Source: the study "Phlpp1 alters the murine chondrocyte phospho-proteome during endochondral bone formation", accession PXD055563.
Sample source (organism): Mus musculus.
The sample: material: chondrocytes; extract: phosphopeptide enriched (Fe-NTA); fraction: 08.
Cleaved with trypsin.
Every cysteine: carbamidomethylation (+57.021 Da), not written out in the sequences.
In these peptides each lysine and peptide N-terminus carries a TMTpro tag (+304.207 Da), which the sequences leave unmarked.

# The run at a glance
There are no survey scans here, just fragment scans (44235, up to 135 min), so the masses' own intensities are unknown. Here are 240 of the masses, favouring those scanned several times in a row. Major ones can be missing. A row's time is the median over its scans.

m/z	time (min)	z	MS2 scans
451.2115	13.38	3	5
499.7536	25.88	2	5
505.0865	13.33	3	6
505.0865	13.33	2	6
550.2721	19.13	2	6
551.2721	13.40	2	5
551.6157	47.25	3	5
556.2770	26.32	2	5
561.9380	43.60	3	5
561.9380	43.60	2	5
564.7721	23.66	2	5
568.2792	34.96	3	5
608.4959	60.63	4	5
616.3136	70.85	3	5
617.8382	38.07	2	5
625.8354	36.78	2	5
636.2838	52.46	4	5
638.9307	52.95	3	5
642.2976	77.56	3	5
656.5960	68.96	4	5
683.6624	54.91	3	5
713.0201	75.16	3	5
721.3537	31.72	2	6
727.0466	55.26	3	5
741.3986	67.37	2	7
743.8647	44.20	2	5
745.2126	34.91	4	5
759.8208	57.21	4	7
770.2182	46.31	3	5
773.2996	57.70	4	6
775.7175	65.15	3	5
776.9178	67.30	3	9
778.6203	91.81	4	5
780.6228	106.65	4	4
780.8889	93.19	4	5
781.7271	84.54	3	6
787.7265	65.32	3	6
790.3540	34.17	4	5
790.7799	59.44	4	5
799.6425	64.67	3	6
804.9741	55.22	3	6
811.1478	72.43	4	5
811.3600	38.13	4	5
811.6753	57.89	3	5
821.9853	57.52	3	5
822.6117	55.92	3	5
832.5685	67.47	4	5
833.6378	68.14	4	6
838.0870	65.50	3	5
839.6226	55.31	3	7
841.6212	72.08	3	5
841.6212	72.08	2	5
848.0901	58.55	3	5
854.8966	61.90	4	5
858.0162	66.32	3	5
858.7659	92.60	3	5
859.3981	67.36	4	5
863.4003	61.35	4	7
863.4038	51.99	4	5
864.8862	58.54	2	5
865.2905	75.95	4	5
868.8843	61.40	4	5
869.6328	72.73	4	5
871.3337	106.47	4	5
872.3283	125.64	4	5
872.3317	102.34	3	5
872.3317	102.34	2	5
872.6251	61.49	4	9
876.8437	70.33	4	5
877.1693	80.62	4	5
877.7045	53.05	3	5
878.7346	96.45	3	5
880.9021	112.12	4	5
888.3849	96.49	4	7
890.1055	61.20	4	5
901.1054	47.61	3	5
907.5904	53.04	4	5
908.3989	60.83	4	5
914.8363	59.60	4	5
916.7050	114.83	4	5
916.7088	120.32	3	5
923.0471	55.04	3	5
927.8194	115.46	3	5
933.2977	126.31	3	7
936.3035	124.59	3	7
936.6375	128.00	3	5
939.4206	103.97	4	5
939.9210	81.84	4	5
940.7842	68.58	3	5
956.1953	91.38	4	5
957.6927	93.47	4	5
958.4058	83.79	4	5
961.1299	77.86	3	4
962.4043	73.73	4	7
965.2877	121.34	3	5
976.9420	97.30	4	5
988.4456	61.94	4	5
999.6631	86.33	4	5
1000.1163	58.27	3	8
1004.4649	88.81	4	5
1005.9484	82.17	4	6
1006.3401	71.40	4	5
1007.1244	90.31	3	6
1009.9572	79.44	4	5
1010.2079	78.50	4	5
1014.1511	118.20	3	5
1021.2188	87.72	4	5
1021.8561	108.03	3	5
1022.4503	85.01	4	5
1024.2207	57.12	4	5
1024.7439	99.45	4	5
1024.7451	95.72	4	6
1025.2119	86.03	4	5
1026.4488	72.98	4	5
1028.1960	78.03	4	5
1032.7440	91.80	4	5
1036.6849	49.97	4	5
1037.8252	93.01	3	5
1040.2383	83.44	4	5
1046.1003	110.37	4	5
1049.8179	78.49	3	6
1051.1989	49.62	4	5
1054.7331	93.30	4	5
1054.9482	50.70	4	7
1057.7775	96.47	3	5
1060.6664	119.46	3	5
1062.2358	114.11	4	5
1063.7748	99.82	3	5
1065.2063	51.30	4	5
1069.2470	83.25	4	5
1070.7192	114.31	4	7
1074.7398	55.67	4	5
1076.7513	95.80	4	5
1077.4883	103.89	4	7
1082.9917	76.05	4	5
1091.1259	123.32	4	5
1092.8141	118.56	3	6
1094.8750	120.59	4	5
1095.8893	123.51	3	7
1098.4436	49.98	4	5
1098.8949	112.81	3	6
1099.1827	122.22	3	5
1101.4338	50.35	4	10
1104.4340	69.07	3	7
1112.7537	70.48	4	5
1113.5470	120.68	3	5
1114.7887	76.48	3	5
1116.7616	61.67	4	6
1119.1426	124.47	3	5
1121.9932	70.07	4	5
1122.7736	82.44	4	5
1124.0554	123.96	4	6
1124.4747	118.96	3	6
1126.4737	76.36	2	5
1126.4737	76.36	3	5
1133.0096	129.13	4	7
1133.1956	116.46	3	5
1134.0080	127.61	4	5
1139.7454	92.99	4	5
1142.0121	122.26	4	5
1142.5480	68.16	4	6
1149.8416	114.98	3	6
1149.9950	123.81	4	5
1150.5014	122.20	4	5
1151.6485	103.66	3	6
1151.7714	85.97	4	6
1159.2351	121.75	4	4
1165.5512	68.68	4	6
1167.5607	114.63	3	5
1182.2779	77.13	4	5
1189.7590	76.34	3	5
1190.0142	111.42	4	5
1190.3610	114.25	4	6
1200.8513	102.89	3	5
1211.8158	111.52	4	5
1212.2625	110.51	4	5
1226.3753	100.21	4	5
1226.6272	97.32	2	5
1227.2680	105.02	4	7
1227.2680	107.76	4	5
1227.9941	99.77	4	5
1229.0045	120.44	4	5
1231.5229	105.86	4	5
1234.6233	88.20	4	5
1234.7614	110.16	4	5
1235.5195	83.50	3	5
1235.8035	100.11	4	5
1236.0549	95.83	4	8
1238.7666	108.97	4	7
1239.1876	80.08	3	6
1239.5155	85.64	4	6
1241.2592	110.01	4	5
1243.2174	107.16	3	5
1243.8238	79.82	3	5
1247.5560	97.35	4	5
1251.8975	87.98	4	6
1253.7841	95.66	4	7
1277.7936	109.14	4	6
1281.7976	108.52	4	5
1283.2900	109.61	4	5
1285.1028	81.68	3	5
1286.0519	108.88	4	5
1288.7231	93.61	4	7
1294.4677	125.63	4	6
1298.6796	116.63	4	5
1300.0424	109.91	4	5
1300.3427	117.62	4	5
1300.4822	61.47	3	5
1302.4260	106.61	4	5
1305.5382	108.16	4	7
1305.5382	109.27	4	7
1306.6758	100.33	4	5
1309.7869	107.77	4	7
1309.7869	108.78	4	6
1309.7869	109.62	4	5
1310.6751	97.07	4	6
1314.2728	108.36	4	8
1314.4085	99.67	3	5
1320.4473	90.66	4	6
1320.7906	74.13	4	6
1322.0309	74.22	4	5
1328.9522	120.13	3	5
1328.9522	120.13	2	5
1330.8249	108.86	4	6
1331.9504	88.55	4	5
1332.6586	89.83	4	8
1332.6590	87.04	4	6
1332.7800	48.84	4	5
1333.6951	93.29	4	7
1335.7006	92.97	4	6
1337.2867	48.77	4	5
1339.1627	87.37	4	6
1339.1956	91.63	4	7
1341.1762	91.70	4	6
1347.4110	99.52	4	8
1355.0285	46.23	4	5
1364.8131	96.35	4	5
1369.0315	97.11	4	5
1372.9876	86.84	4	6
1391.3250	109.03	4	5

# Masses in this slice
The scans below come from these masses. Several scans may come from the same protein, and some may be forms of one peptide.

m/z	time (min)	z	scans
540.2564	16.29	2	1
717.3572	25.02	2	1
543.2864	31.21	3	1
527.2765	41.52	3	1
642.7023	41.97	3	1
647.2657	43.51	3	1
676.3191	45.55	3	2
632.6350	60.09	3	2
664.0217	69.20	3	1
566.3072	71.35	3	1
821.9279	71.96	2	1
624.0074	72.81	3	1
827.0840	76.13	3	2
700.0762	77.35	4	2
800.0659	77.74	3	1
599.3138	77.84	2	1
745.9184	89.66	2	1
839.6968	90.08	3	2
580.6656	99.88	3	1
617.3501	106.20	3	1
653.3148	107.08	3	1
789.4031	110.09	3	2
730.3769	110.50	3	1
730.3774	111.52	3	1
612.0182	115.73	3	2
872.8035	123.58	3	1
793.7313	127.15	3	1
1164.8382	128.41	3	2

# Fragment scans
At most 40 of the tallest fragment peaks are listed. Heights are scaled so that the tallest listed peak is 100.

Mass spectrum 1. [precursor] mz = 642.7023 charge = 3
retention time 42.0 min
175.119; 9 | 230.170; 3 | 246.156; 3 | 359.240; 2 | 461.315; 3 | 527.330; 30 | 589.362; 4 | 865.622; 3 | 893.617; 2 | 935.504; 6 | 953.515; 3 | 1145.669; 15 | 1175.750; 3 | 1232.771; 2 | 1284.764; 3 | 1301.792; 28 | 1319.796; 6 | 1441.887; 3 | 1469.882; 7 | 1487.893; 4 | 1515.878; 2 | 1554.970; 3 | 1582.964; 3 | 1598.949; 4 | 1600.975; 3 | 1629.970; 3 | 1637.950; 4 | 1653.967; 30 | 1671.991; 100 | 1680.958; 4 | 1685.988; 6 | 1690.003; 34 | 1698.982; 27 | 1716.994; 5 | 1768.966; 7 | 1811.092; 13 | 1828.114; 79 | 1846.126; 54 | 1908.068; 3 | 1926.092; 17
Best hit: RKPGAGGS[Phospho]PALAR
Estimated probability: 99%
Also possible: none
From: MAP7 domain-containing protein 1 (Map7d1, A2AJI0)
Peak identities:
y1	175.12
y2	246.16
y3	359.24
y5	527.33
b1	461.32
b2	893.62
b6	1175.75
b7	1232.77
y11-H3PO4	935.50
b8-H3PO4	1301.79
b10-H3PO4	1469.88
b11-H3PO4	1582.96
a2	865.62
parent	1926.09

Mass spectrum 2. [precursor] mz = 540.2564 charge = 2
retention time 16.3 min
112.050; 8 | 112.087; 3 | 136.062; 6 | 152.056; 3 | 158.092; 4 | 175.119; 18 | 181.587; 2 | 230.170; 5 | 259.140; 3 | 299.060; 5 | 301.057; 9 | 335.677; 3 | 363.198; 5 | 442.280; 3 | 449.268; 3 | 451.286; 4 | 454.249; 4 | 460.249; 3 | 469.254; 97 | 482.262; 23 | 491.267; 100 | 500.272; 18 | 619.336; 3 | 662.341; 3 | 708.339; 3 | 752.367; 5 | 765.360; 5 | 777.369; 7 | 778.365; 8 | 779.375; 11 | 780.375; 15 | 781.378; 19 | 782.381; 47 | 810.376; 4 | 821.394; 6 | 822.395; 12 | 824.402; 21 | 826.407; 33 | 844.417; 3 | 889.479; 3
Best hit: GSTS[Phospho]STR
Estimated probability: 55%
Also possible: GST[Phospho]SSTR - 30%
The site of the modification is ambiguous.
From: Tyrosine-protein phosphatase non-receptor type substrate 1 (Sirpa, P97797)
Peak identities, taking the likeliest candidate:
y1	175.12
y3	363.20
b2	449.27
y1-NH3	158.09
y2-NH3	259.14
b4-H3PO4	619.34
parent-H3PO4++	491.27
R-NH3 immonium	112.09

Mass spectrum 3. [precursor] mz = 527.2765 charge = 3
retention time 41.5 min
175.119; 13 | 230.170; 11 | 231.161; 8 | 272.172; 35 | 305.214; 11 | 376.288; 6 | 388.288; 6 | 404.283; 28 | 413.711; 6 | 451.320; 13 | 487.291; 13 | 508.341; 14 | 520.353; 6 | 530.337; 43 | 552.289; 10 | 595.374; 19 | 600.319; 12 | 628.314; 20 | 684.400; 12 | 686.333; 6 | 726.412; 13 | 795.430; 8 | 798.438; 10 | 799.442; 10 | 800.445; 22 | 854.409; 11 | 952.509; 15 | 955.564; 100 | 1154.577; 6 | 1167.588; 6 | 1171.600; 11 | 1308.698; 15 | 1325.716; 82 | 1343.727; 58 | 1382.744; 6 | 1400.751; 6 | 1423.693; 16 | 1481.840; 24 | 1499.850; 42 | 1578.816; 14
Best hit: RS[Phospho]PEMSGK
Estimated probability: 99%
Also possible: none
From: CRK SH3-binding GNRP (Rapgef1, Q3UHC1)
Peak identities:
y1	451.32
y2	508.34
y3	595.37
y4	726.41
y6	952.51
b1++	231.16
b2	628.31
b4	854.41
b2-H3PO4	530.34
a2	600.32
whole tag	305.21

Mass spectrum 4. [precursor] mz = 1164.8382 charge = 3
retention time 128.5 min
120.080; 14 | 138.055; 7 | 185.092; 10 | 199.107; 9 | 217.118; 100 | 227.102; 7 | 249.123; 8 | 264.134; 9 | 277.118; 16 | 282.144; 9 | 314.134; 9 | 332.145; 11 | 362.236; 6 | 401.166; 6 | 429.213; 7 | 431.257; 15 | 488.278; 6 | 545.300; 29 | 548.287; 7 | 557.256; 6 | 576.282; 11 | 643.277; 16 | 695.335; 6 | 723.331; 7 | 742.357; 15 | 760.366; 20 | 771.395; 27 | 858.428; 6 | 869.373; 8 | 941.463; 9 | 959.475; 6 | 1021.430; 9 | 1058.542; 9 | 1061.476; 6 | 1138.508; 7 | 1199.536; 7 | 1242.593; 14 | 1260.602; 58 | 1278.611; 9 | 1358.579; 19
Best hit: GS[Phospho]GGPESTVSDPPSFFTT[Phospho]PTSDGVFELDPT
Estimated probability: 40%
Also possible: GS[Phospho]GGPESTVSDPPSFFTTPTS[Phospho]DGVFELDPT - 25%; GS[Phospho]GGPESTVSDPPS[Phospho]FFTTPTSDGVFELDPT - 10%; GS[Phospho]GGPESTVSDPPSFFT[Phospho]TPTSDGVFELDPT - 10%
The site of the modification is ambiguous.
From: Dual specificity protein phosphatase (Dusp9, Q7TNL7)
Peak identities, taking the likeliest candidate:
y2	217.12
y3	332.15
b1	362.24
b4	643.28
b6	869.37
b11	1358.58
y2-H2O	199.11
y3-H2O	314.13
y10-H2O	1061.48
b2-H3PO4	431.26
b3-H3PO4	488.28
b4-H3PO4	545.30
b6-H3PO4	771.40
b7-H3PO4	858.43
b8-H3PO4	959.48
b9-H3PO4	1058.54
b9-H2O	1138.51
b11-H3PO4	1260.60
PS internal	185.09
PE internal	227.10
FT internal	249.12
PPS-H2O internal	264.13
FE internal	277.12
PPS internal	282.14
PTSD internal	401.17
PPSF internal	429.21
PTSDGV internal	557.26
PPSFF internal	576.28
F immonium	120.08

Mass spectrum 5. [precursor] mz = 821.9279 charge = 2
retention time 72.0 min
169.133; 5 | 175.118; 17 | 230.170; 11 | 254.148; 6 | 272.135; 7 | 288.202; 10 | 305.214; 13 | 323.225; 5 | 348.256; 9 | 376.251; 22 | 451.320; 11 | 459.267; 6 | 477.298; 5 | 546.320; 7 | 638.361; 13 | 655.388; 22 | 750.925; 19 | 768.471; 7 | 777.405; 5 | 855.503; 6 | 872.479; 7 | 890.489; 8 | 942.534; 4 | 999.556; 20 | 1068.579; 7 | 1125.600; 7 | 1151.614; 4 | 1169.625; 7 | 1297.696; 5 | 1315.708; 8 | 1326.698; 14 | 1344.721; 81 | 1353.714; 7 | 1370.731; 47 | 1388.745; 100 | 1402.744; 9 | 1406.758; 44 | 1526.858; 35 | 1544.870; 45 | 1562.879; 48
Best hit: ATS[Phospho]GSSLPVGINR
Estimated probability: 99%
Also possible: none
From: CRK SH3-binding GNRP (Rapgef1, Q3UHC1)
Peak identities:
y1	175.12
y4	459.27
y6	655.39
y7	768.47
y8	855.50
y9	942.53
y10	999.56
b1	376.25
b2	477.30
y2-NH3	272.14
y6-NH3	638.36
y11-H3PO4	1068.58
y12-H3PO4	1169.63
b3-H3PO4	546.32
b6-H3PO4	777.41
b7-H3PO4	890.49
a1	348.26
PVG internal	254.15
whole tag	305.21

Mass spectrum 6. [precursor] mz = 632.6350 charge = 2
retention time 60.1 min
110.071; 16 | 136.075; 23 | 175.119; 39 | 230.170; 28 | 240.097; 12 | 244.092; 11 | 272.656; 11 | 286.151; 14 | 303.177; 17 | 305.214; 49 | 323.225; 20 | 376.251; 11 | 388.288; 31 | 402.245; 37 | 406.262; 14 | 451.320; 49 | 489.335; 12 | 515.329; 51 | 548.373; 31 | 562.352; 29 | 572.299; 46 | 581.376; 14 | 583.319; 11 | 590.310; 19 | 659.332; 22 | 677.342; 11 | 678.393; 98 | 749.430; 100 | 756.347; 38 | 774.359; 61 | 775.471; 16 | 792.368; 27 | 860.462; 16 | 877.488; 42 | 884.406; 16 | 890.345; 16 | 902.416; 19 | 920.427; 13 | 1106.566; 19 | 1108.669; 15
Best hit: unknown

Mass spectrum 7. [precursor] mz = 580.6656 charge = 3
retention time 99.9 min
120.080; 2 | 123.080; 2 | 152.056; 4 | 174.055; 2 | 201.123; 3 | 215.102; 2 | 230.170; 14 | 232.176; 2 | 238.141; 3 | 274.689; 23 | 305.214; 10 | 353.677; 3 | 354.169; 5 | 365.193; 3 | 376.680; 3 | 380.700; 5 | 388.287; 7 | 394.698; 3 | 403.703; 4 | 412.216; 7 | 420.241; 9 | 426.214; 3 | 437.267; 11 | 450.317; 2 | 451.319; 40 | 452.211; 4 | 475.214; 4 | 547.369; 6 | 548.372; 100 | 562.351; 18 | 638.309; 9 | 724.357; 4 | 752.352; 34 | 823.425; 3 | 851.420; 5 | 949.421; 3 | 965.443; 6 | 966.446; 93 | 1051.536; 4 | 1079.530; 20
Best hit: DW[Dioxidation]NVDLIPK
Estimated probability: 90%
Also possible: none
From: Rab GDP dissociation inhibitor beta (Gdi2, Q61598) (or a close relative)
Peak identities:
y1	451.32
y2	548.37
y2++	274.69
b1	420.24
b2	638.31
b3	752.35
b4	851.42
b5	966.45
b6	1079.53
b5-NH3	949.42
a3	724.36
a4	823.43
a6	1051.54
VD internal	215.10
whole tag	305.21

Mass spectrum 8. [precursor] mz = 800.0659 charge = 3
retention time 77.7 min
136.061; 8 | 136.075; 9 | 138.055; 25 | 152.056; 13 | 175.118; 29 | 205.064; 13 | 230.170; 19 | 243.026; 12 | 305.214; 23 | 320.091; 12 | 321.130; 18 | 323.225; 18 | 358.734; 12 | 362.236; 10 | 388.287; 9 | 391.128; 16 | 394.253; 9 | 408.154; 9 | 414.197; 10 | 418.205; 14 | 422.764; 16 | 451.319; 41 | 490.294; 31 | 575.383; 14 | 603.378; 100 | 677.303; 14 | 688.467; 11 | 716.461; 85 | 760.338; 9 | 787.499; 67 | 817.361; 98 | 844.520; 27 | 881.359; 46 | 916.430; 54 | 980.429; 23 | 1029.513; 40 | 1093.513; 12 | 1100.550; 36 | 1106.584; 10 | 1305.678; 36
Best hit: GQLIAGM[Oxidation]DQALVGM[Oxidation]CVNER
Estimated probability: 99%
Also possible: none
From: Peptidyl-prolyl cis-trans isomerase FKBP9 (Fkbp9, Q9Z247)
Peak identities:
y1	175.12
y3	418.21
y5	677.30
y7	881.36
y8	980.43
y9	1093.51
b1	362.24
b2	490.29
b3	603.38
b4	716.46
b5	787.50
b6	844.52
b8	1106.58
b10	1305.68
y6-CH4SO	760.34
y7-CH4SO	817.36
y8-CH4SO	916.43
y9-CH4SO	1029.51
y10-CH4SO	1100.55
a3	575.38
a4	688.47
GM[Oxidation] internal	205.06
GM[Oxidation]D internal	320.09
M[Oxidation]DQ internal	391.13
whole tag	305.21

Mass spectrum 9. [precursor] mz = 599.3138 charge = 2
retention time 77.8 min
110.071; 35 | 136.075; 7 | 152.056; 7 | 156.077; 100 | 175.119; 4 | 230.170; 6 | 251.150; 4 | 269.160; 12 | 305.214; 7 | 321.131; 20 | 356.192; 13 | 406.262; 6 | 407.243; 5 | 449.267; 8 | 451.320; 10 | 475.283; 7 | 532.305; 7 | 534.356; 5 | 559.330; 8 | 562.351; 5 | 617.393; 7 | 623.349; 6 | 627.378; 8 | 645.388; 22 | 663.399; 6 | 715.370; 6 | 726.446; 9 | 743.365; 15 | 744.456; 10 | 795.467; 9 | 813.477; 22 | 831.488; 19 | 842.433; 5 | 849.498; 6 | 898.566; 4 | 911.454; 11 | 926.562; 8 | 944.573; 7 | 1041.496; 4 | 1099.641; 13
Best hit: TS[Phospho]GLVSLH
Estimated probability: 98%
Also possible: none
From: cGMP-dependent protein kinase 2 (Prkg2, Q61410)
Peak identities:
y1	156.08
y2	269.16
y3	356.19
b1	406.26
b4	743.37
b5	842.43
y2-H2O	251.15
b2-H3PO4	475.28
b3-H3PO4	532.31
b4-H3PO4	645.39
b5-H3PO4	744.46
b6-H3PO4	831.49
b6-H2O	911.45
b7-H3PO4	944.57
a4	715.37
H immonium	110.07
whole tag	305.21

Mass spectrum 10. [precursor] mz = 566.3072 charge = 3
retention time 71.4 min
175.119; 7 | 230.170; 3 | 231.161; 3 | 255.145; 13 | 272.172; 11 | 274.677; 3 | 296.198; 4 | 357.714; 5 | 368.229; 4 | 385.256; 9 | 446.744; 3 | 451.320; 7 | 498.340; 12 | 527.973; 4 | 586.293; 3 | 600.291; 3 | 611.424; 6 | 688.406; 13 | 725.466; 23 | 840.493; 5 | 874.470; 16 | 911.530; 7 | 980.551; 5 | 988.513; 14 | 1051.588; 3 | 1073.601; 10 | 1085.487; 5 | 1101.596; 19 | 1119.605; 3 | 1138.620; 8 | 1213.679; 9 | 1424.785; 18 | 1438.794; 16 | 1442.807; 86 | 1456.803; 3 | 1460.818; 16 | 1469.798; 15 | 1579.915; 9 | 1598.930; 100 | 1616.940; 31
Best hit: RSAS[Phospho]ADNLILPR
Estimated probability: 98%
Also possible: none
From: Cyclin-Y (Ccny, Q8BGU5)
Peak identities:
y1	175.12
y2	272.17
y3	385.26
y4	498.34
y5	611.42
y6	725.47
y7	840.49
y8	911.53
b1++	231.16
b2++	274.68
b8++	600.29
y2-NH3	255.15
y3-NH3	368.23
y9-H3PO4	980.55
y10-H3PO4	1051.59
y11-H3PO4	1138.62
b4-H3PO4	688.41
b6-H3PO4	874.47
b7-H3PO4	988.51
b8-H3PO4	1101.60

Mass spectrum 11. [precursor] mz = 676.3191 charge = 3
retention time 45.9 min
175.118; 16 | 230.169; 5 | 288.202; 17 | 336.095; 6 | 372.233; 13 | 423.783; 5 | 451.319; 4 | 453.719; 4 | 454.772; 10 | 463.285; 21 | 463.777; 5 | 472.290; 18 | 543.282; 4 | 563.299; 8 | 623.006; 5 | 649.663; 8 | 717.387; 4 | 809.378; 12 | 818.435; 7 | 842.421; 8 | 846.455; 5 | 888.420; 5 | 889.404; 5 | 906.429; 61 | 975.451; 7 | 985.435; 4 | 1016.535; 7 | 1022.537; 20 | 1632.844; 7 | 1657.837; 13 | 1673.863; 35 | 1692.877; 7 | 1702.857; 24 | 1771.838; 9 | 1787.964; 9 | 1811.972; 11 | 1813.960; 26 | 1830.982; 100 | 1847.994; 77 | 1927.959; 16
Best hit: RRGS[Phospho]LS[Phospho]PPSSAYER
Estimated probability: 90%
Also possible: none
From: Histone-lysine N-methyltransferase SETD2 (Setd2, E9Q5F9)
Peak identities:
y1	175.12
y7	809.38
y8	906.43
y8++	453.72
y8-H2O	888.42
y8-NH3	889.40
y9-H3PO4	975.45
b4-H3PO4++	372.23

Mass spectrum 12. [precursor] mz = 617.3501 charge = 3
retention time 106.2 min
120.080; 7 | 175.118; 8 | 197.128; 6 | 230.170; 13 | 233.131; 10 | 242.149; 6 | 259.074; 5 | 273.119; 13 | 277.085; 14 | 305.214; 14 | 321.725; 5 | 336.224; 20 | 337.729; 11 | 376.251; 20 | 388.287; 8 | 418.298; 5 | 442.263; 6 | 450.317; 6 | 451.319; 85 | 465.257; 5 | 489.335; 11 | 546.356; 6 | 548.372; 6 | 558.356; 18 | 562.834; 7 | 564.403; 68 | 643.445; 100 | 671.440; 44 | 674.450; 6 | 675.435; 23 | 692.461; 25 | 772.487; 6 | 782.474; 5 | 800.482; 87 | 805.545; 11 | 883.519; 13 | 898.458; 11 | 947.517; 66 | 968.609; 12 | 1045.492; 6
Best hit: ALS[Phospho]LEM[Oxidation]IQLK
Estimated probability: 99%
Also possible: none
From: cGMP-dependent protein kinase 2 (Prkg2, Q61410)
Peak identities:
y1	451.32
y2	564.40
y3	692.46
y4	805.55
b1	376.25
b2	489.34
b5	898.46
b6	1045.49
y3-H2O	674.45
y3-NH3	675.44
b3-H3PO4	558.36
b4-H3PO4	671.44
b5-H3PO4	800.48
b6-H3PO4	947.52
IQ internal	242.15
EM[Oxidation]-H2O internal	259.07
EM[Oxidation] internal	277.09
whole tag	305.21

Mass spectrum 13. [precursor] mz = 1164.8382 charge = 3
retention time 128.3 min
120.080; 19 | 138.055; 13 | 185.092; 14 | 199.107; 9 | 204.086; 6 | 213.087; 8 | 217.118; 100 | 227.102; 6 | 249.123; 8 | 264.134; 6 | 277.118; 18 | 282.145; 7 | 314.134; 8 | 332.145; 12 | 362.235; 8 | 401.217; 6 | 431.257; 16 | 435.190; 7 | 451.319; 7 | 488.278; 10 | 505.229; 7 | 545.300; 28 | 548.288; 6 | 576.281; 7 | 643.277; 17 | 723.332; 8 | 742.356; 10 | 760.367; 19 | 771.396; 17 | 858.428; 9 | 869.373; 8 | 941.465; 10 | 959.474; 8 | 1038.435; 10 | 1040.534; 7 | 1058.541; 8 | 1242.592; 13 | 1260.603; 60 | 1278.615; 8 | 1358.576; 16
Best hit: GS[Phospho]GGPESTVSDPPSFFTT[Phospho]PTSDGVFELDPT
Estimated probability: 40%
Also possible: GS[Phospho]GGPESTVSDPPSFFTTPTS[Phospho]DGVFELDPT - 20%; GS[Phospho]GGPESTVSDPPS[Phospho]FFTTPTSDGVFELDPT - 10%; GS[Phospho]GGPESTVSDPPSFFT[Phospho]TPTSDGVFELDPT - 10%
The site of the modification is ambiguous.
From: Dual specificity protein phosphatase (Dusp9, Q7TNL7), if the peptide is right
Peak identities, taking the likeliest candidate:
y2	217.12
y3	332.15
b1	362.24
b4	643.28
b6	869.37
b11	1358.58
y2-H2O	199.11
y3-H2O	314.13
b2-H3PO4	431.26
b3-H3PO4	488.28
b4-H3PO4	545.30
b6-H3PO4	771.40
b7-H3PO4	858.43
b8-H3PO4	959.47
b9-H3PO4	1058.54
b11-H3PO4	1260.60
PS internal	185.09
DP internal	213.09
PE internal	227.10
FT internal	249.12
PPS-H2O internal	264.13
FE internal	277.12
PPS internal	282.15
FELD internal	505.23
PPSFF internal	576.28
F immonium	120.08

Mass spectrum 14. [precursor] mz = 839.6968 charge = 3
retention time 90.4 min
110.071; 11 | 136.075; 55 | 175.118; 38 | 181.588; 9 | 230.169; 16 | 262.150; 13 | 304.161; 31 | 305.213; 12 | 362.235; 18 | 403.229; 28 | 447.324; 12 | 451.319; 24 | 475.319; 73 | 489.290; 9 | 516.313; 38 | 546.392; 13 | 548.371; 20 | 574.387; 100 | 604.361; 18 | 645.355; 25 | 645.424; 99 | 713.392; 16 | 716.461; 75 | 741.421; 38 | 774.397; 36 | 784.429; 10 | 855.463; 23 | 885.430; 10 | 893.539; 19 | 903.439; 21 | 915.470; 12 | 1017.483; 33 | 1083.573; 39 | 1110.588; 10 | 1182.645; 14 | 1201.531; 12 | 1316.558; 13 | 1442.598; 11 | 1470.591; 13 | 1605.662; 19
Best hit: GLVAAYS[Phospho]GDS[Phospho]DNEEELVER
Estimated probability: 55%
Also possible: GLVAAY[Phospho]SGDS[Phospho]DNEEELVER - 40%
The site of the modification is ambiguous.
From: RNA-binding protein 5 (Rbm5, Q91YE7)
Peak identities, taking the likeliest candidate:
y1	175.12
y2	304.16
y3	403.23
y4	516.31
y5	645.36
y6	774.40
y7	903.44
y8	1017.48
b1	362.24
b2	475.32
b3	574.39
b4	645.42
b5	716.46
y7-H2O	885.43
y10-H3PO4	1201.53
y11-H3PO4	1316.56
a2	447.32
a3	546.39
Y immonium	136.08
whole tag	305.21

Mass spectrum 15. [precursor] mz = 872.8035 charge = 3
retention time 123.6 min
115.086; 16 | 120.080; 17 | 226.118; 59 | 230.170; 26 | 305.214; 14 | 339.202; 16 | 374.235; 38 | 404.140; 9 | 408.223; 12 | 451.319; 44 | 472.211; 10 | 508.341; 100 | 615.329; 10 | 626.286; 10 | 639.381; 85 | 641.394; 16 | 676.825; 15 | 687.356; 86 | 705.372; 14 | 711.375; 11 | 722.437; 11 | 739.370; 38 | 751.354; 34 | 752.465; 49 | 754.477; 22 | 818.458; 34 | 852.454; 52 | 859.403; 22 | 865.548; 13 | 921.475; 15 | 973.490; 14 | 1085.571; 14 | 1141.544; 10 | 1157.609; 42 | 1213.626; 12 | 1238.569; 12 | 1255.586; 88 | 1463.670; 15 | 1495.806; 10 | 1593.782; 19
Best hit: S[Phospho]PGLLSSDNPQLSALLMGK
Estimated probability: 99%
Also possible: none
From: Lysine-specific demethylase 6A (Kdm6a, O70546)
Peak identities:
y1	451.32
y2	508.34
y3	639.38
y4	752.47
y5	865.55
b1	472.21
b3	626.29
b4	739.37
b5	852.45
b8	1141.54
b9	1255.59
b12	1593.78
b4-H3PO4	641.39
b5-H3PO4	754.48
b6-H2O	921.48
b9-H3PO4	1157.61
b9-NH3	1238.57
b11-NH3	1463.67
b12-H3PO4	1495.81
a4	711.38
PQ internal	226.12
PQL internal	339.20
SSDN internal	404.14
whole tag	305.21

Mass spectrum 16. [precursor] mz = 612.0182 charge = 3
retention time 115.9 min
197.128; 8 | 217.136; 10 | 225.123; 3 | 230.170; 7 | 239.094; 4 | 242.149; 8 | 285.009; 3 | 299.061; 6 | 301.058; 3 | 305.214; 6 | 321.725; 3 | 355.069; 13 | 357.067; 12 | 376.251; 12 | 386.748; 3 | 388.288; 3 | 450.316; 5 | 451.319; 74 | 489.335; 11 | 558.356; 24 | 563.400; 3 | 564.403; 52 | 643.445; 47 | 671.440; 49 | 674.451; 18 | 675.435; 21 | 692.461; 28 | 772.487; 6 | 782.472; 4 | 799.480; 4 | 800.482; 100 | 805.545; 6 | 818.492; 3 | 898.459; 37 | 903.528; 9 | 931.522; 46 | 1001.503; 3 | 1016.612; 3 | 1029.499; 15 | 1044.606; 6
Against scan 12, the neutral mass is about 16.00 Da lighter. The peaks in common include scan 12's b1, b2, b5, y1, y2, y3 and y4. Shifted by that mass: that scan's b6 to 1029.50.
Best hit: ALS[Phospho]LEMIQLK
Estimated probability: 99%
Also possible: none
From: cGMP-dependent protein kinase 2 (Prkg2, Q61410)
Peak identities:
y1	451.32
y2	564.40
y3	692.46
y4	805.55
b1	376.25
b2	489.34
b5	898.46
b6	1029.50
y3-H2O	674.45
y3-NH3	675.44
b3-H3PO4	558.36
b4-H3PO4	671.44
b5-H3PO4	800.48
b6-H3PO4	931.52
b7-H3PO4	1044.61
a6	1001.50
IQ internal	242.15
whole tag	305.21

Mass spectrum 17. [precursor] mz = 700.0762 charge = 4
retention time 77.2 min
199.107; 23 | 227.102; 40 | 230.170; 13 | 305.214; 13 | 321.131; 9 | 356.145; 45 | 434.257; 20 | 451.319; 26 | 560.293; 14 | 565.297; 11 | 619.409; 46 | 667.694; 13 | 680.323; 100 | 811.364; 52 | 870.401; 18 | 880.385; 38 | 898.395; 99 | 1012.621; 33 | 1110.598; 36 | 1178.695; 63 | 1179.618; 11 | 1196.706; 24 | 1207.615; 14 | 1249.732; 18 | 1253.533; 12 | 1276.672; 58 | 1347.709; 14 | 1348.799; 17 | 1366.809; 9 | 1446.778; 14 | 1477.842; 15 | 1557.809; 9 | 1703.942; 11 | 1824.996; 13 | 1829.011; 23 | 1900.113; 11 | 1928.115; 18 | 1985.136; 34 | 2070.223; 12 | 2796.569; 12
Best hit: EMDMSPEEVAPS[Phospho]PRAS[Phospho]PAK
Estimated probability: 99%
Also possible: none
From: E3 ubiquitin-protein ligase TRIM32 (Trim32, Q8CH72)
Peak identities:
y1	451.32
y3	619.41
y7	1110.60
b1	434.26
b2	565.30
b3	680.32
b4	811.36
b5	898.40
b8	1253.53
y7-H3PO4	1012.62
y8-H3PO4	1179.62
y9-H3PO4	1276.67
y10-H3PO4	1347.71
y11-H3PO4	1446.78
b5-H2O	880.39
a5	870.40
PE-CO internal	199.11
PE internal	227.10
PEE internal	356.15
whole tag	305.21

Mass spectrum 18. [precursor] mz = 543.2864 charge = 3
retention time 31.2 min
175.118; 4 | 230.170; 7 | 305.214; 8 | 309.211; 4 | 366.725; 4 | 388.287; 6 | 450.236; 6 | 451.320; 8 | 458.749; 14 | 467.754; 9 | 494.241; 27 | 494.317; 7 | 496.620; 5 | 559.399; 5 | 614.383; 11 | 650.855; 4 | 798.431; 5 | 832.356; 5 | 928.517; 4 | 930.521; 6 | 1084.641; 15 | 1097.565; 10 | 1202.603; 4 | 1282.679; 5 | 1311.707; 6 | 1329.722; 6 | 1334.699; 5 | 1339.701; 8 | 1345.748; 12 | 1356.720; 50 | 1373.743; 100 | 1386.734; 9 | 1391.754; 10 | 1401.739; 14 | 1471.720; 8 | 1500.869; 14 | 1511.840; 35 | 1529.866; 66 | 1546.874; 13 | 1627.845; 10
Best hit: RRDS[Phospho]DYK
Estimated probability: 90%
Also possible: none
From: RNA-binding protein 5 (Rbm5, Q91YE7)
Peak identities:
y1	451.32
y2	614.38
b2++	309.21
b3++	366.73
y4-H3PO4	798.43
b5-H3PO4++	458.75
parent	1627.85
whole tag	305.21

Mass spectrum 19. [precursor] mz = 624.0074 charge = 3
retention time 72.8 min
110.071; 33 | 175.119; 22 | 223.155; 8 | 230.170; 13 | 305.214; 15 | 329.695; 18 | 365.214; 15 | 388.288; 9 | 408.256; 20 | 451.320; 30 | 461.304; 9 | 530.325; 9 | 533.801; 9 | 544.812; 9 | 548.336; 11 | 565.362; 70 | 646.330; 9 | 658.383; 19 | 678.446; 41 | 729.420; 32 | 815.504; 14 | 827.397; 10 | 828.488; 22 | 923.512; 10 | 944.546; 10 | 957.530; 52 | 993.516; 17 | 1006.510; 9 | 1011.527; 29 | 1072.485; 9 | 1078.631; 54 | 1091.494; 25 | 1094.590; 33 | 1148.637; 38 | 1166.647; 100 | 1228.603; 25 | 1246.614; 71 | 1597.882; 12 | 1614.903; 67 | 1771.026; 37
Best hit: GVS[Phospho]QAVEHINK
Estimated probability: 99%
Also possible: none
From: Alpha-enolase (Eno1, P17182)
Peak identities:
y1	451.32
y2	565.36
y3	678.45
y4	815.50
y4++	408.26
y5	944.55
b2	461.30
b5	827.40
y2-NH3	548.34
b3-H3PO4	530.33
b4-H3PO4	658.38
b5-H3PO4	729.42
b6-H3PO4	828.49
b7-H3PO4	957.53
b8-H3PO4	1094.59
H immonium	110.07
whole tag	305.21

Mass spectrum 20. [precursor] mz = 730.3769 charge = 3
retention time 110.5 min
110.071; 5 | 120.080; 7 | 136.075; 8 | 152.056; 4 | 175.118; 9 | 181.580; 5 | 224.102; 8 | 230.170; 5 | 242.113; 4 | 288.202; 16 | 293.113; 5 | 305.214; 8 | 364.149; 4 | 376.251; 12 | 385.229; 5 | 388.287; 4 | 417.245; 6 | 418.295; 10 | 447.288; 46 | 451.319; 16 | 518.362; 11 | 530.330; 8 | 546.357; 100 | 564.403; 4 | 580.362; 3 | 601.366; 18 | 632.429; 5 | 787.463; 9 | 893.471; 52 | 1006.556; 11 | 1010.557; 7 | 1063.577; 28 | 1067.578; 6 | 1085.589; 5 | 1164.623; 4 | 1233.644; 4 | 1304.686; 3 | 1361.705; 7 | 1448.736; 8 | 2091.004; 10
Best hit: AAVPSGAS[Phospho]TGIYEALELR
Estimated probability: 90%
Also possible: none
From: Alpha-enolase (Eno1, P17182) (or a close relative)
Peak identities:
y1	175.12
y2	288.20
y3	417.25
y4	530.33
y5	601.37
y7	893.47
y8	1006.56
y9	1063.58
y10	1164.62
b1	376.25
b2	447.29
b3	546.36
b6	787.46
y11-H3PO4	1233.64
y12-H3PO4	1304.69
y13-H3PO4	1361.71
y14-H3PO4	1448.74
b10-H3PO4	1085.59
a3	518.36
PSG-H2O internal	224.10
PSG internal	242.11
YE internal	293.11
YEA internal	364.15
Y immonium	136.08
whole tag	305.21

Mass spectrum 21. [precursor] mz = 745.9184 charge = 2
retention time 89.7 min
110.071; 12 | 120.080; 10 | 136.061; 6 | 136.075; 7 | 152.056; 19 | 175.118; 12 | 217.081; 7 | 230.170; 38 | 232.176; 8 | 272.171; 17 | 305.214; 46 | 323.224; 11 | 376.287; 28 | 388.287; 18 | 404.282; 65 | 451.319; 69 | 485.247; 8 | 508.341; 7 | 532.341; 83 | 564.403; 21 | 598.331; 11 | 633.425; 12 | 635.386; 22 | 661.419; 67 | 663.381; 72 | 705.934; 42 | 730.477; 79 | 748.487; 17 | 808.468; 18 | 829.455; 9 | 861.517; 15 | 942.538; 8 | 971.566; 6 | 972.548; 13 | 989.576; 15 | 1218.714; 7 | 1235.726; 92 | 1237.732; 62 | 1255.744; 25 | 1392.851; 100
Best hit: VQMPS[Phospho]LK
Estimated probability: 99%
Also possible: none
From: AHNAK nucleoprotein 2 (Ahnak2, A0A7N9VR94)
Peak identities:
y1	451.32
y2	564.40
b1	404.28
b2	532.34
b3	663.38
y3-H3PO4	633.43
y4-H3PO4	730.48
y5-H3PO4	861.52
y6-H3PO4	989.58
b5-H3PO4	829.46
b6-H3PO4	942.54
a1	376.29
a3	635.39
whole tag	305.21

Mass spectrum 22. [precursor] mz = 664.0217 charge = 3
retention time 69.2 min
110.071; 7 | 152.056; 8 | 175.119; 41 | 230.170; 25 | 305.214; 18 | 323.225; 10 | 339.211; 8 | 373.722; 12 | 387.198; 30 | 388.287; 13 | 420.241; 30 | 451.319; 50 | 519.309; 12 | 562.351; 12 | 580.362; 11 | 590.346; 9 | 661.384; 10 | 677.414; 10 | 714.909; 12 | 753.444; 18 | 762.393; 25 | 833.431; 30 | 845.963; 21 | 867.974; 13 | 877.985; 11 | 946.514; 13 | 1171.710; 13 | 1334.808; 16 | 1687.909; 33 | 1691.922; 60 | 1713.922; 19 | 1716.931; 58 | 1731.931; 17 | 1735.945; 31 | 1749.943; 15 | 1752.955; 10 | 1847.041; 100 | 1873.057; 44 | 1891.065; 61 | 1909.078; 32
Best hit: DGLALEKTS[Phospho]PDR
Estimated probability: 80%
Also possible: DGLALEKT[Phospho]SPDR - 5%
The site of the modification is ambiguous.
From: Arginine/serine-rich coiled-coil protein 2 (Rsrc2, S4R2L4)
Peak identities, taking the likeliest candidate:
y1	175.12
y3	387.20
b1	420.24
b3	590.35
b4	661.38
b9-H3PO4++	753.44
a3	562.35
whole tag	305.21

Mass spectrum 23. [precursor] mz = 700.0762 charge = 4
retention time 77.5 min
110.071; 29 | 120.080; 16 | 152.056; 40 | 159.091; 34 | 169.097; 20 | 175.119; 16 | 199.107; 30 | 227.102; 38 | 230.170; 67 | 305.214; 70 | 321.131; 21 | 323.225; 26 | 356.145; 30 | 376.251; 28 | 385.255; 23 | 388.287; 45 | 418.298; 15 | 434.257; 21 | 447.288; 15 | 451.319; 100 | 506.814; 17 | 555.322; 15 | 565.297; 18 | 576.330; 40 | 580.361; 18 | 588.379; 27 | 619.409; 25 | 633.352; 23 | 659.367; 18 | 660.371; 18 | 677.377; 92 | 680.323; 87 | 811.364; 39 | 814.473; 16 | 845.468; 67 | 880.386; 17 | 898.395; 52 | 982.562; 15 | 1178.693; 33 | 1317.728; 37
The same precursor as scan 17 and at about the same time. Shared peaks include scan 17's b1, b2, b3, b4, b5, y1 and y3.
Best hit: EMDMSPEEVAPS[Phospho]PRAS[Phospho]PAK
Estimated probability: 90%
Also possible: none
From: E3 ubiquitin-protein ligase TRIM32 (Trim32, Q8CH72)
Peak identities:
y1	451.32
y3	619.41
b1	434.26
b2	565.30
b3	680.32
b4	811.36
b5	898.40
y7-H3PO4++	506.81
b5-H2O	880.39
PEE internal	356.15
whole tag	305.21

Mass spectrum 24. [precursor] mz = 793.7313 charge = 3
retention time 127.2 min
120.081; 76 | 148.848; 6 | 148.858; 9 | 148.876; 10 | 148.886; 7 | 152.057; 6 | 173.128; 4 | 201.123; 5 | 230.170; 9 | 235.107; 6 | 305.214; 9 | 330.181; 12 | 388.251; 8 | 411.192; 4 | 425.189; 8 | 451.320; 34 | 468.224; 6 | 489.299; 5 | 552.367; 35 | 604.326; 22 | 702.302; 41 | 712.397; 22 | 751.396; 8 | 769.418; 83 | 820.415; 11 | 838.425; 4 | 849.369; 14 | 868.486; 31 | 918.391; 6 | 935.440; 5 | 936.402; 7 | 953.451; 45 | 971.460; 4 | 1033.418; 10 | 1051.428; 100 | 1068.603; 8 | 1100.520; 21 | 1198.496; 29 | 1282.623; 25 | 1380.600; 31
Best hit: T[Phospho]TDFSDFLSIVGCTK
Estimated probability: 55%
Also possible: TT[Phospho]DFSDFLSIVGCTK - 45%
The site of the modification is ambiguous.
From: Cysteine and histidine-rich domain-containing protein 1 (Chordc1, Q9D1P4)
Peak identities, taking the likeliest candidate:
y1	451.32
y2	552.37
y3	712.40
y4	769.42
y5	868.49
y7	1068.60
b3	702.30
b4	849.37
b5	936.40
b6	1051.43
b7	1198.50
b2-H3PO4	489.30
b3-H3PO4	604.33
b4-H3PO4	751.40
b5-H3PO4	838.43
b5-H2O	918.39
b6-H3PO4	953.45
b6-H2O	1033.42
b7-H3PO4	1100.52
b9-H2O	1380.60
LS-CO internal	173.13
LS internal	201.12
FS internal	235.11
F immonium	120.08
whole tag	305.21

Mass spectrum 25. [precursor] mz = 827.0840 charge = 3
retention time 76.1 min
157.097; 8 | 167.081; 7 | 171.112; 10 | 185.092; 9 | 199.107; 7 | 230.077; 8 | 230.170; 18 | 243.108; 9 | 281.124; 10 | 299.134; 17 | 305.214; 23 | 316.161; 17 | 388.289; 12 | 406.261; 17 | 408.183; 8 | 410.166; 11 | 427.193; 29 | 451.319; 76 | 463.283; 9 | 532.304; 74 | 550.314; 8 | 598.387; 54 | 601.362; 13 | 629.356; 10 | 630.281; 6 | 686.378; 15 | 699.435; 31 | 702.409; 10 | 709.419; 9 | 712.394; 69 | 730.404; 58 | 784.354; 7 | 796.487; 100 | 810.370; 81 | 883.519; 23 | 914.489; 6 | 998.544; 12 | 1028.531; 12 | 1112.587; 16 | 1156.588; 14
Best hit: TGS[Phospho]PTPSNQLNDSPTFK
Estimated probability: 95%
Also possible: none
From: Histone-lysine N-methyltransferase SETD2 (Setd2, E9Q5F9)
Peak identities:
y1	451.32
y2	598.39
y3	699.44
y4	796.49
y5	883.52
y6	998.54
y7	1112.59
b1	406.26
b2	463.28
b3	630.28
b3-H3PO4	532.30
b4-H3PO4	629.36
b5-H3PO4	730.40
b5-H2O	810.37
b7-H3PO4	914.49
b8-H3PO4	1028.53
b9-H3PO4	1156.59
PS-CO internal	157.10
PS-H2O internal	167.08
PT-CO internal	171.11
PS internal	185.09
PT internal	199.11
ND internal	230.08
NQ internal	243.11
PSN-H2O internal	281.12
PSN internal	299.13
PSNQ internal	427.19
whole tag	305.21

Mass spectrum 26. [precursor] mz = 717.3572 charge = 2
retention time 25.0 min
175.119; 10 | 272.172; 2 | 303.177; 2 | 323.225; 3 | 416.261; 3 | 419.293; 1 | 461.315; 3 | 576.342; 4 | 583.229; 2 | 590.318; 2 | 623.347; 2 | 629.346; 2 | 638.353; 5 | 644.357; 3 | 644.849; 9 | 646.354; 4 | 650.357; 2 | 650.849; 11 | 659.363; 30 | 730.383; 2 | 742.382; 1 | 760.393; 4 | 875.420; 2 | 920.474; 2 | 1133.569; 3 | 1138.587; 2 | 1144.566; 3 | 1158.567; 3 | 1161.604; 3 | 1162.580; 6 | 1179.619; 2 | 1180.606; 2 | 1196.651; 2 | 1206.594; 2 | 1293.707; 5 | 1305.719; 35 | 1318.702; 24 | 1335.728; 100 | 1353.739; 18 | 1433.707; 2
Best hit: RDS[Phospho]TSSLQR
Estimated probability: 35%
Also possible: RDST[Phospho]SSLQR - 30%; RDSTSS[Phospho]LQR - 10%; RDSTS[Phospho]SLQR - 10%
The site of the modification is ambiguous.
From: Inactive rhomboid protein 1 (Rhbdf1, Q6PIX5)
Peak identities, taking the likeliest candidate:
y1	175.12
y2	303.18
y3	416.26
b1	461.32
b2	576.34
y7-H3PO4	760.39
y8-H3PO4	875.42
b6-H3PO4	920.47
parent	1433.71

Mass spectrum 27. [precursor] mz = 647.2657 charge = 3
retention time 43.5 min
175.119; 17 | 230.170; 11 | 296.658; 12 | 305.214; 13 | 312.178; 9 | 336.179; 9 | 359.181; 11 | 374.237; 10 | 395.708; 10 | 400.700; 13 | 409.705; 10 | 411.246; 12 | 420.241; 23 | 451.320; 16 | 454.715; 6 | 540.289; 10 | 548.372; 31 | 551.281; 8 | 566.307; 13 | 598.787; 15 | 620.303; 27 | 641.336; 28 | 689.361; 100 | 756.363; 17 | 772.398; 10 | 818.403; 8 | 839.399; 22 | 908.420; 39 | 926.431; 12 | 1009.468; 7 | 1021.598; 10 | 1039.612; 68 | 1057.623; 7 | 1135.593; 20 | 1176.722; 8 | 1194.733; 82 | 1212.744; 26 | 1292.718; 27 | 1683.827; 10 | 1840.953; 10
Best hit: DMS[Phospho]PTST[Phospho]DTEVHR
Estimated probability: 95%
Also possible: none
From: AHNAK nucleoprotein 2 (Ahnak2, A0A7N9VR94)
Peak identities:
y1	175.12
y2	312.18
y3	411.25
y4	540.29
y5	641.34
y6	756.36
b1	420.24
b2	551.28
y7-H3PO4	839.40
y8-H3PO4	926.43
b3-H3PO4	620.30
b5-H3PO4	818.40
whole tag	305.21

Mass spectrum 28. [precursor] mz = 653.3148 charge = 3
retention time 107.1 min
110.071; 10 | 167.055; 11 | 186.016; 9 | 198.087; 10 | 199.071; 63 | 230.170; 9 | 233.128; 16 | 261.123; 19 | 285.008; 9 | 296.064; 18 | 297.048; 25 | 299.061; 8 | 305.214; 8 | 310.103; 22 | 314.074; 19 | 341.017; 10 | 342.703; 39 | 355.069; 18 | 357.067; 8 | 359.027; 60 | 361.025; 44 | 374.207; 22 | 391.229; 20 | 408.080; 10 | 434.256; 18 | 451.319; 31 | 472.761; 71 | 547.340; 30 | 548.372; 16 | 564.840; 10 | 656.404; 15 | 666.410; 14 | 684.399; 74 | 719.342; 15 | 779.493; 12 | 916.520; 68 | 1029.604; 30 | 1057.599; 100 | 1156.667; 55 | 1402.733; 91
Best hit: EIHPYLVMDLEQS[Phospho]
Estimated probability: 99%
Also possible: none
From: Apoptosis-associated speck-like protein containing a CARD (Pycard, Q9EPB4)
Peak identities:
y1	186.02
y2	314.07
b1	434.26
b2	547.34
b3	684.40
b3++	342.70
b4++	391.23
b5++	472.76
b6	1057.60
b7	1156.67
b9	1402.73
y2-H2O	296.06
y2-NH3	297.05
a3	656.40
a6	1029.60
PY-CO internal	233.13
PY internal	261.12
PYL internal	374.21
PYLVMD internal	719.34
H immonium	110.07
whole tag	305.21

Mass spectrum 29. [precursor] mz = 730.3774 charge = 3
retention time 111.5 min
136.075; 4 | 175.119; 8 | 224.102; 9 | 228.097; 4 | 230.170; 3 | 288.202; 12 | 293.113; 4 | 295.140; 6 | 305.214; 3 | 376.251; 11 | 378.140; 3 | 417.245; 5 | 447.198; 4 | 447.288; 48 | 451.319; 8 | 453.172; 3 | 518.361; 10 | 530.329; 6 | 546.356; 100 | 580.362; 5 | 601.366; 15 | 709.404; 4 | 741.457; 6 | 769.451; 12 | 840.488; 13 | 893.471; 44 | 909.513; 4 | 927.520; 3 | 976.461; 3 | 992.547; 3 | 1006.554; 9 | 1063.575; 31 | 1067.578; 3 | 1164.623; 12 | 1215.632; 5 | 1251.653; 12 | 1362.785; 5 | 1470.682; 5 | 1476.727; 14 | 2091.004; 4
Same precursor as scan 20. A modification may sit on another residue here, which would move the fragments between the two sites. The peaks in common include that scan's y2, y3, y4, y5, y7, y8, y9 and y10.
Best hit: AAVPS[Phospho]GASTGIYEALELR
Estimated probability: 99%
Also possible: none
From: Alpha-enolase (Eno1, P17182) (or a close relative)
Peak identities:
y1	175.12
y2	288.20
y3	417.25
y4	530.33
y5	601.37
y7	893.47
y8	1006.55
y9	1063.58
y10	1164.62
y11	1251.65
b1	376.25
b2	447.29
b3	546.36
b6-H3PO4	769.45
b7-H3PO4	840.49
b8-H3PO4	927.52
a3	518.36
YE internal	293.11
Y immonium	136.08
whole tag	305.21

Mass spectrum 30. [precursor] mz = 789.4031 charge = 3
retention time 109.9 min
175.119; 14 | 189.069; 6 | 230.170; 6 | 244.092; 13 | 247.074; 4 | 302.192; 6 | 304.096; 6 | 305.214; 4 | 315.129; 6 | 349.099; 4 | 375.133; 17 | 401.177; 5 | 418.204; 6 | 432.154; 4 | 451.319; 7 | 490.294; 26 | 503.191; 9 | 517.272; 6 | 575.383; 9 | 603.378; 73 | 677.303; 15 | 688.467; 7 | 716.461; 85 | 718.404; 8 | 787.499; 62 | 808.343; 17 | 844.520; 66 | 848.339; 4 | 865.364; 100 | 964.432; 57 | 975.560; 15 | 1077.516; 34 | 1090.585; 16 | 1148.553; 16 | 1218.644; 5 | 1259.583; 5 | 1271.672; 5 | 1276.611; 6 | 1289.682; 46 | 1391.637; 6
Compared with scan 8, this peptide measures about 31.99 Da lighter. Recurring here: that scan's b2, b3, b4, b5, b6, y1, y3 and y5.
Best hit: GQLIAGMDQALVGMCVNER
Estimated probability: 99%
Also possible: none
From: Peptidyl-prolyl cis-trans isomerase FKBP9 (Fkbp9, Q9Z247)
Peak identities:
y1	175.12
y3	418.20
y4	517.27
y5	677.30
y6	808.34
y7	865.36
y8	964.43
y9	1077.52
y10	1148.55
y11	1276.61
y12	1391.64
b2	490.29
b3	603.38
b4	716.46
b5	787.50
b6	844.52
b7	975.56
b8	1090.59
b9	1218.64
b10	1289.68
y3-NH3	401.18
y7-NH3	848.34
y11-NH3	1259.58
b10-H2O	1271.67
a3	575.38
a4	688.47
GM internal	189.07
DQ internal	244.09
MD internal	247.07
GMD internal	304.10
DQA internal	315.13
GMC internal	349.10
MDQ internal	375.13
GMDQ internal	432.15
CVNE internal	503.19
whole tag	305.21

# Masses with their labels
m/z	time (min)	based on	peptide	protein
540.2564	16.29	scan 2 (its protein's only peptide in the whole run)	GSTS[Phospho]STR (site uncertain)	Sirpa (rests on one peptide)
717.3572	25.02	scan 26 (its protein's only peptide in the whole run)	RDS[Phospho]TSSLQR (site uncertain)	Rhbdf1 (rests on one peptide)
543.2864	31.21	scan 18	RRDS[Phospho]DYK	Rbm5
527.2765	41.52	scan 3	RS[Phospho]PEMSGK	Rapgef1
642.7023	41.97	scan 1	RKPGAGGS[Phospho]PALAR	Map7d1
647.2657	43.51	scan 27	DMS[Phospho]PTST[Phospho]DTEVHR	Ahnak2
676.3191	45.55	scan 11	RRGS[Phospho]LS[Phospho]PPSSAYER	Setd2
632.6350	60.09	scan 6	unassigned	-
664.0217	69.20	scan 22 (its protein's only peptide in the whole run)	DGLALEKTS[Phospho]PDR (site uncertain)	Rsrc2 (rests on one peptide)
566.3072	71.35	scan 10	RSAS[Phospho]ADNLILPR	Ccny
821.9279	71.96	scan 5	ATS[Phospho]GSSLPVGINR	Rapgef1
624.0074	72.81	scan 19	GVS[Phospho]QAVEHINK	Eno1
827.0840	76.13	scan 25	TGS[Phospho]PTPSNQLNDSPTFK	Setd2
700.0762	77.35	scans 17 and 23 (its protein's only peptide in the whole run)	EMDMSPEEVAPS[Phospho]PRAS[Phospho]PAK	Trim32 (rests on one peptide)
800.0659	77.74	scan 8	GQLIAGM[Oxidation]DQALVGM[Oxidation]CVNER	Fkbp9
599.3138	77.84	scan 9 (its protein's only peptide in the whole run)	TS[Phospho]GLVSLH	Prkg2 (rests on one peptide)
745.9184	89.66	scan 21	VQMPS[Phospho]LK	Ahnak2
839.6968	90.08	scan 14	GLVAAYS[Phospho]GDS[Phospho]DNEEELVER (site uncertain)	Rbm5
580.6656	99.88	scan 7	DW[Dioxidation]NVDLIPK	Gdi2 (or a close relative)
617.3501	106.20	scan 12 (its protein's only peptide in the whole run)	ALS[Phospho]LEM[Oxidation]IQLK	Prkg2 (rests on one peptide)
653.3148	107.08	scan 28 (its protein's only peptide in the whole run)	EIHPYLVMDLEQS[Phospho]	Pycard (rests on one peptide)
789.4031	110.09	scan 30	GQLIAGMDQALVGMCVNER	Fkbp9
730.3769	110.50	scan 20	AAVPSGAS[Phospho]TGIYEALELR	Eno1 (or a close relative)
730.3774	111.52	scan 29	AAVPS[Phospho]GASTGIYEALELR	Eno1 (or a close relative)
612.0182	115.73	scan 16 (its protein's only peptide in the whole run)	ALS[Phospho]LEMIQLK	Prkg2 (rests on one peptide)
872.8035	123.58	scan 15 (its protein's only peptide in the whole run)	S[Phospho]PGLLSSDNPQLSALLMGK	Kdm6a (rests on one peptide)
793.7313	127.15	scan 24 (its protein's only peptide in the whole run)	T[Phospho]TDFSDFLSIVGCTK (site uncertain)	Chordc1 (rests on one peptide)
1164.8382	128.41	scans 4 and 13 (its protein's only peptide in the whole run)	GS[Phospho]GGPESTVSDPPSFFTT[Phospho]PTSDGVFELDPT (only a guess)	Dusp9, if the peptide is right (rests on one peptide)

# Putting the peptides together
- Scans 3 and 5: 2 peptides of CRK SH3-binding GNRP (Rapgef1, Q3UHC1). These scans cover residues 9-16 and 324-336 of its 1224 residues.
- Scans 9, 12 and 16: 2 peptides of cGMP-dependent protein kinase 2 (Prkg2, Q61410). These scans cover residues 109-116 and 429-438 of its 762 residues.
- Scans 11 and 25: 2 peptides of Histone-lysine N-methyltransferase SETD2 (Setd2, E9Q5F9). These scans cover residues 612-628 and 2050-2063 of its 2537 residues.
- Scans 14 and 18: 2 peptides of RNA-binding protein 5 (Rbm5, Q91YE7). These scans cover residues 34-40 and 615-633 of its 815 residues.
- Scans 19, 20 and 29: 2 peptides of Alpha-enolase (Eno1, P17182). These scans cover residues 33-50 and 61-71 of its 434 residues. 1 of the peptides could also come from a close relative.
- Scans 21 and 27: 2 peptides of AHNAK nucleoprotein 2 (Ahnak2, A0A7N9VR94). These scans cover residues 284-296 and 593-599 of its 3501 residues.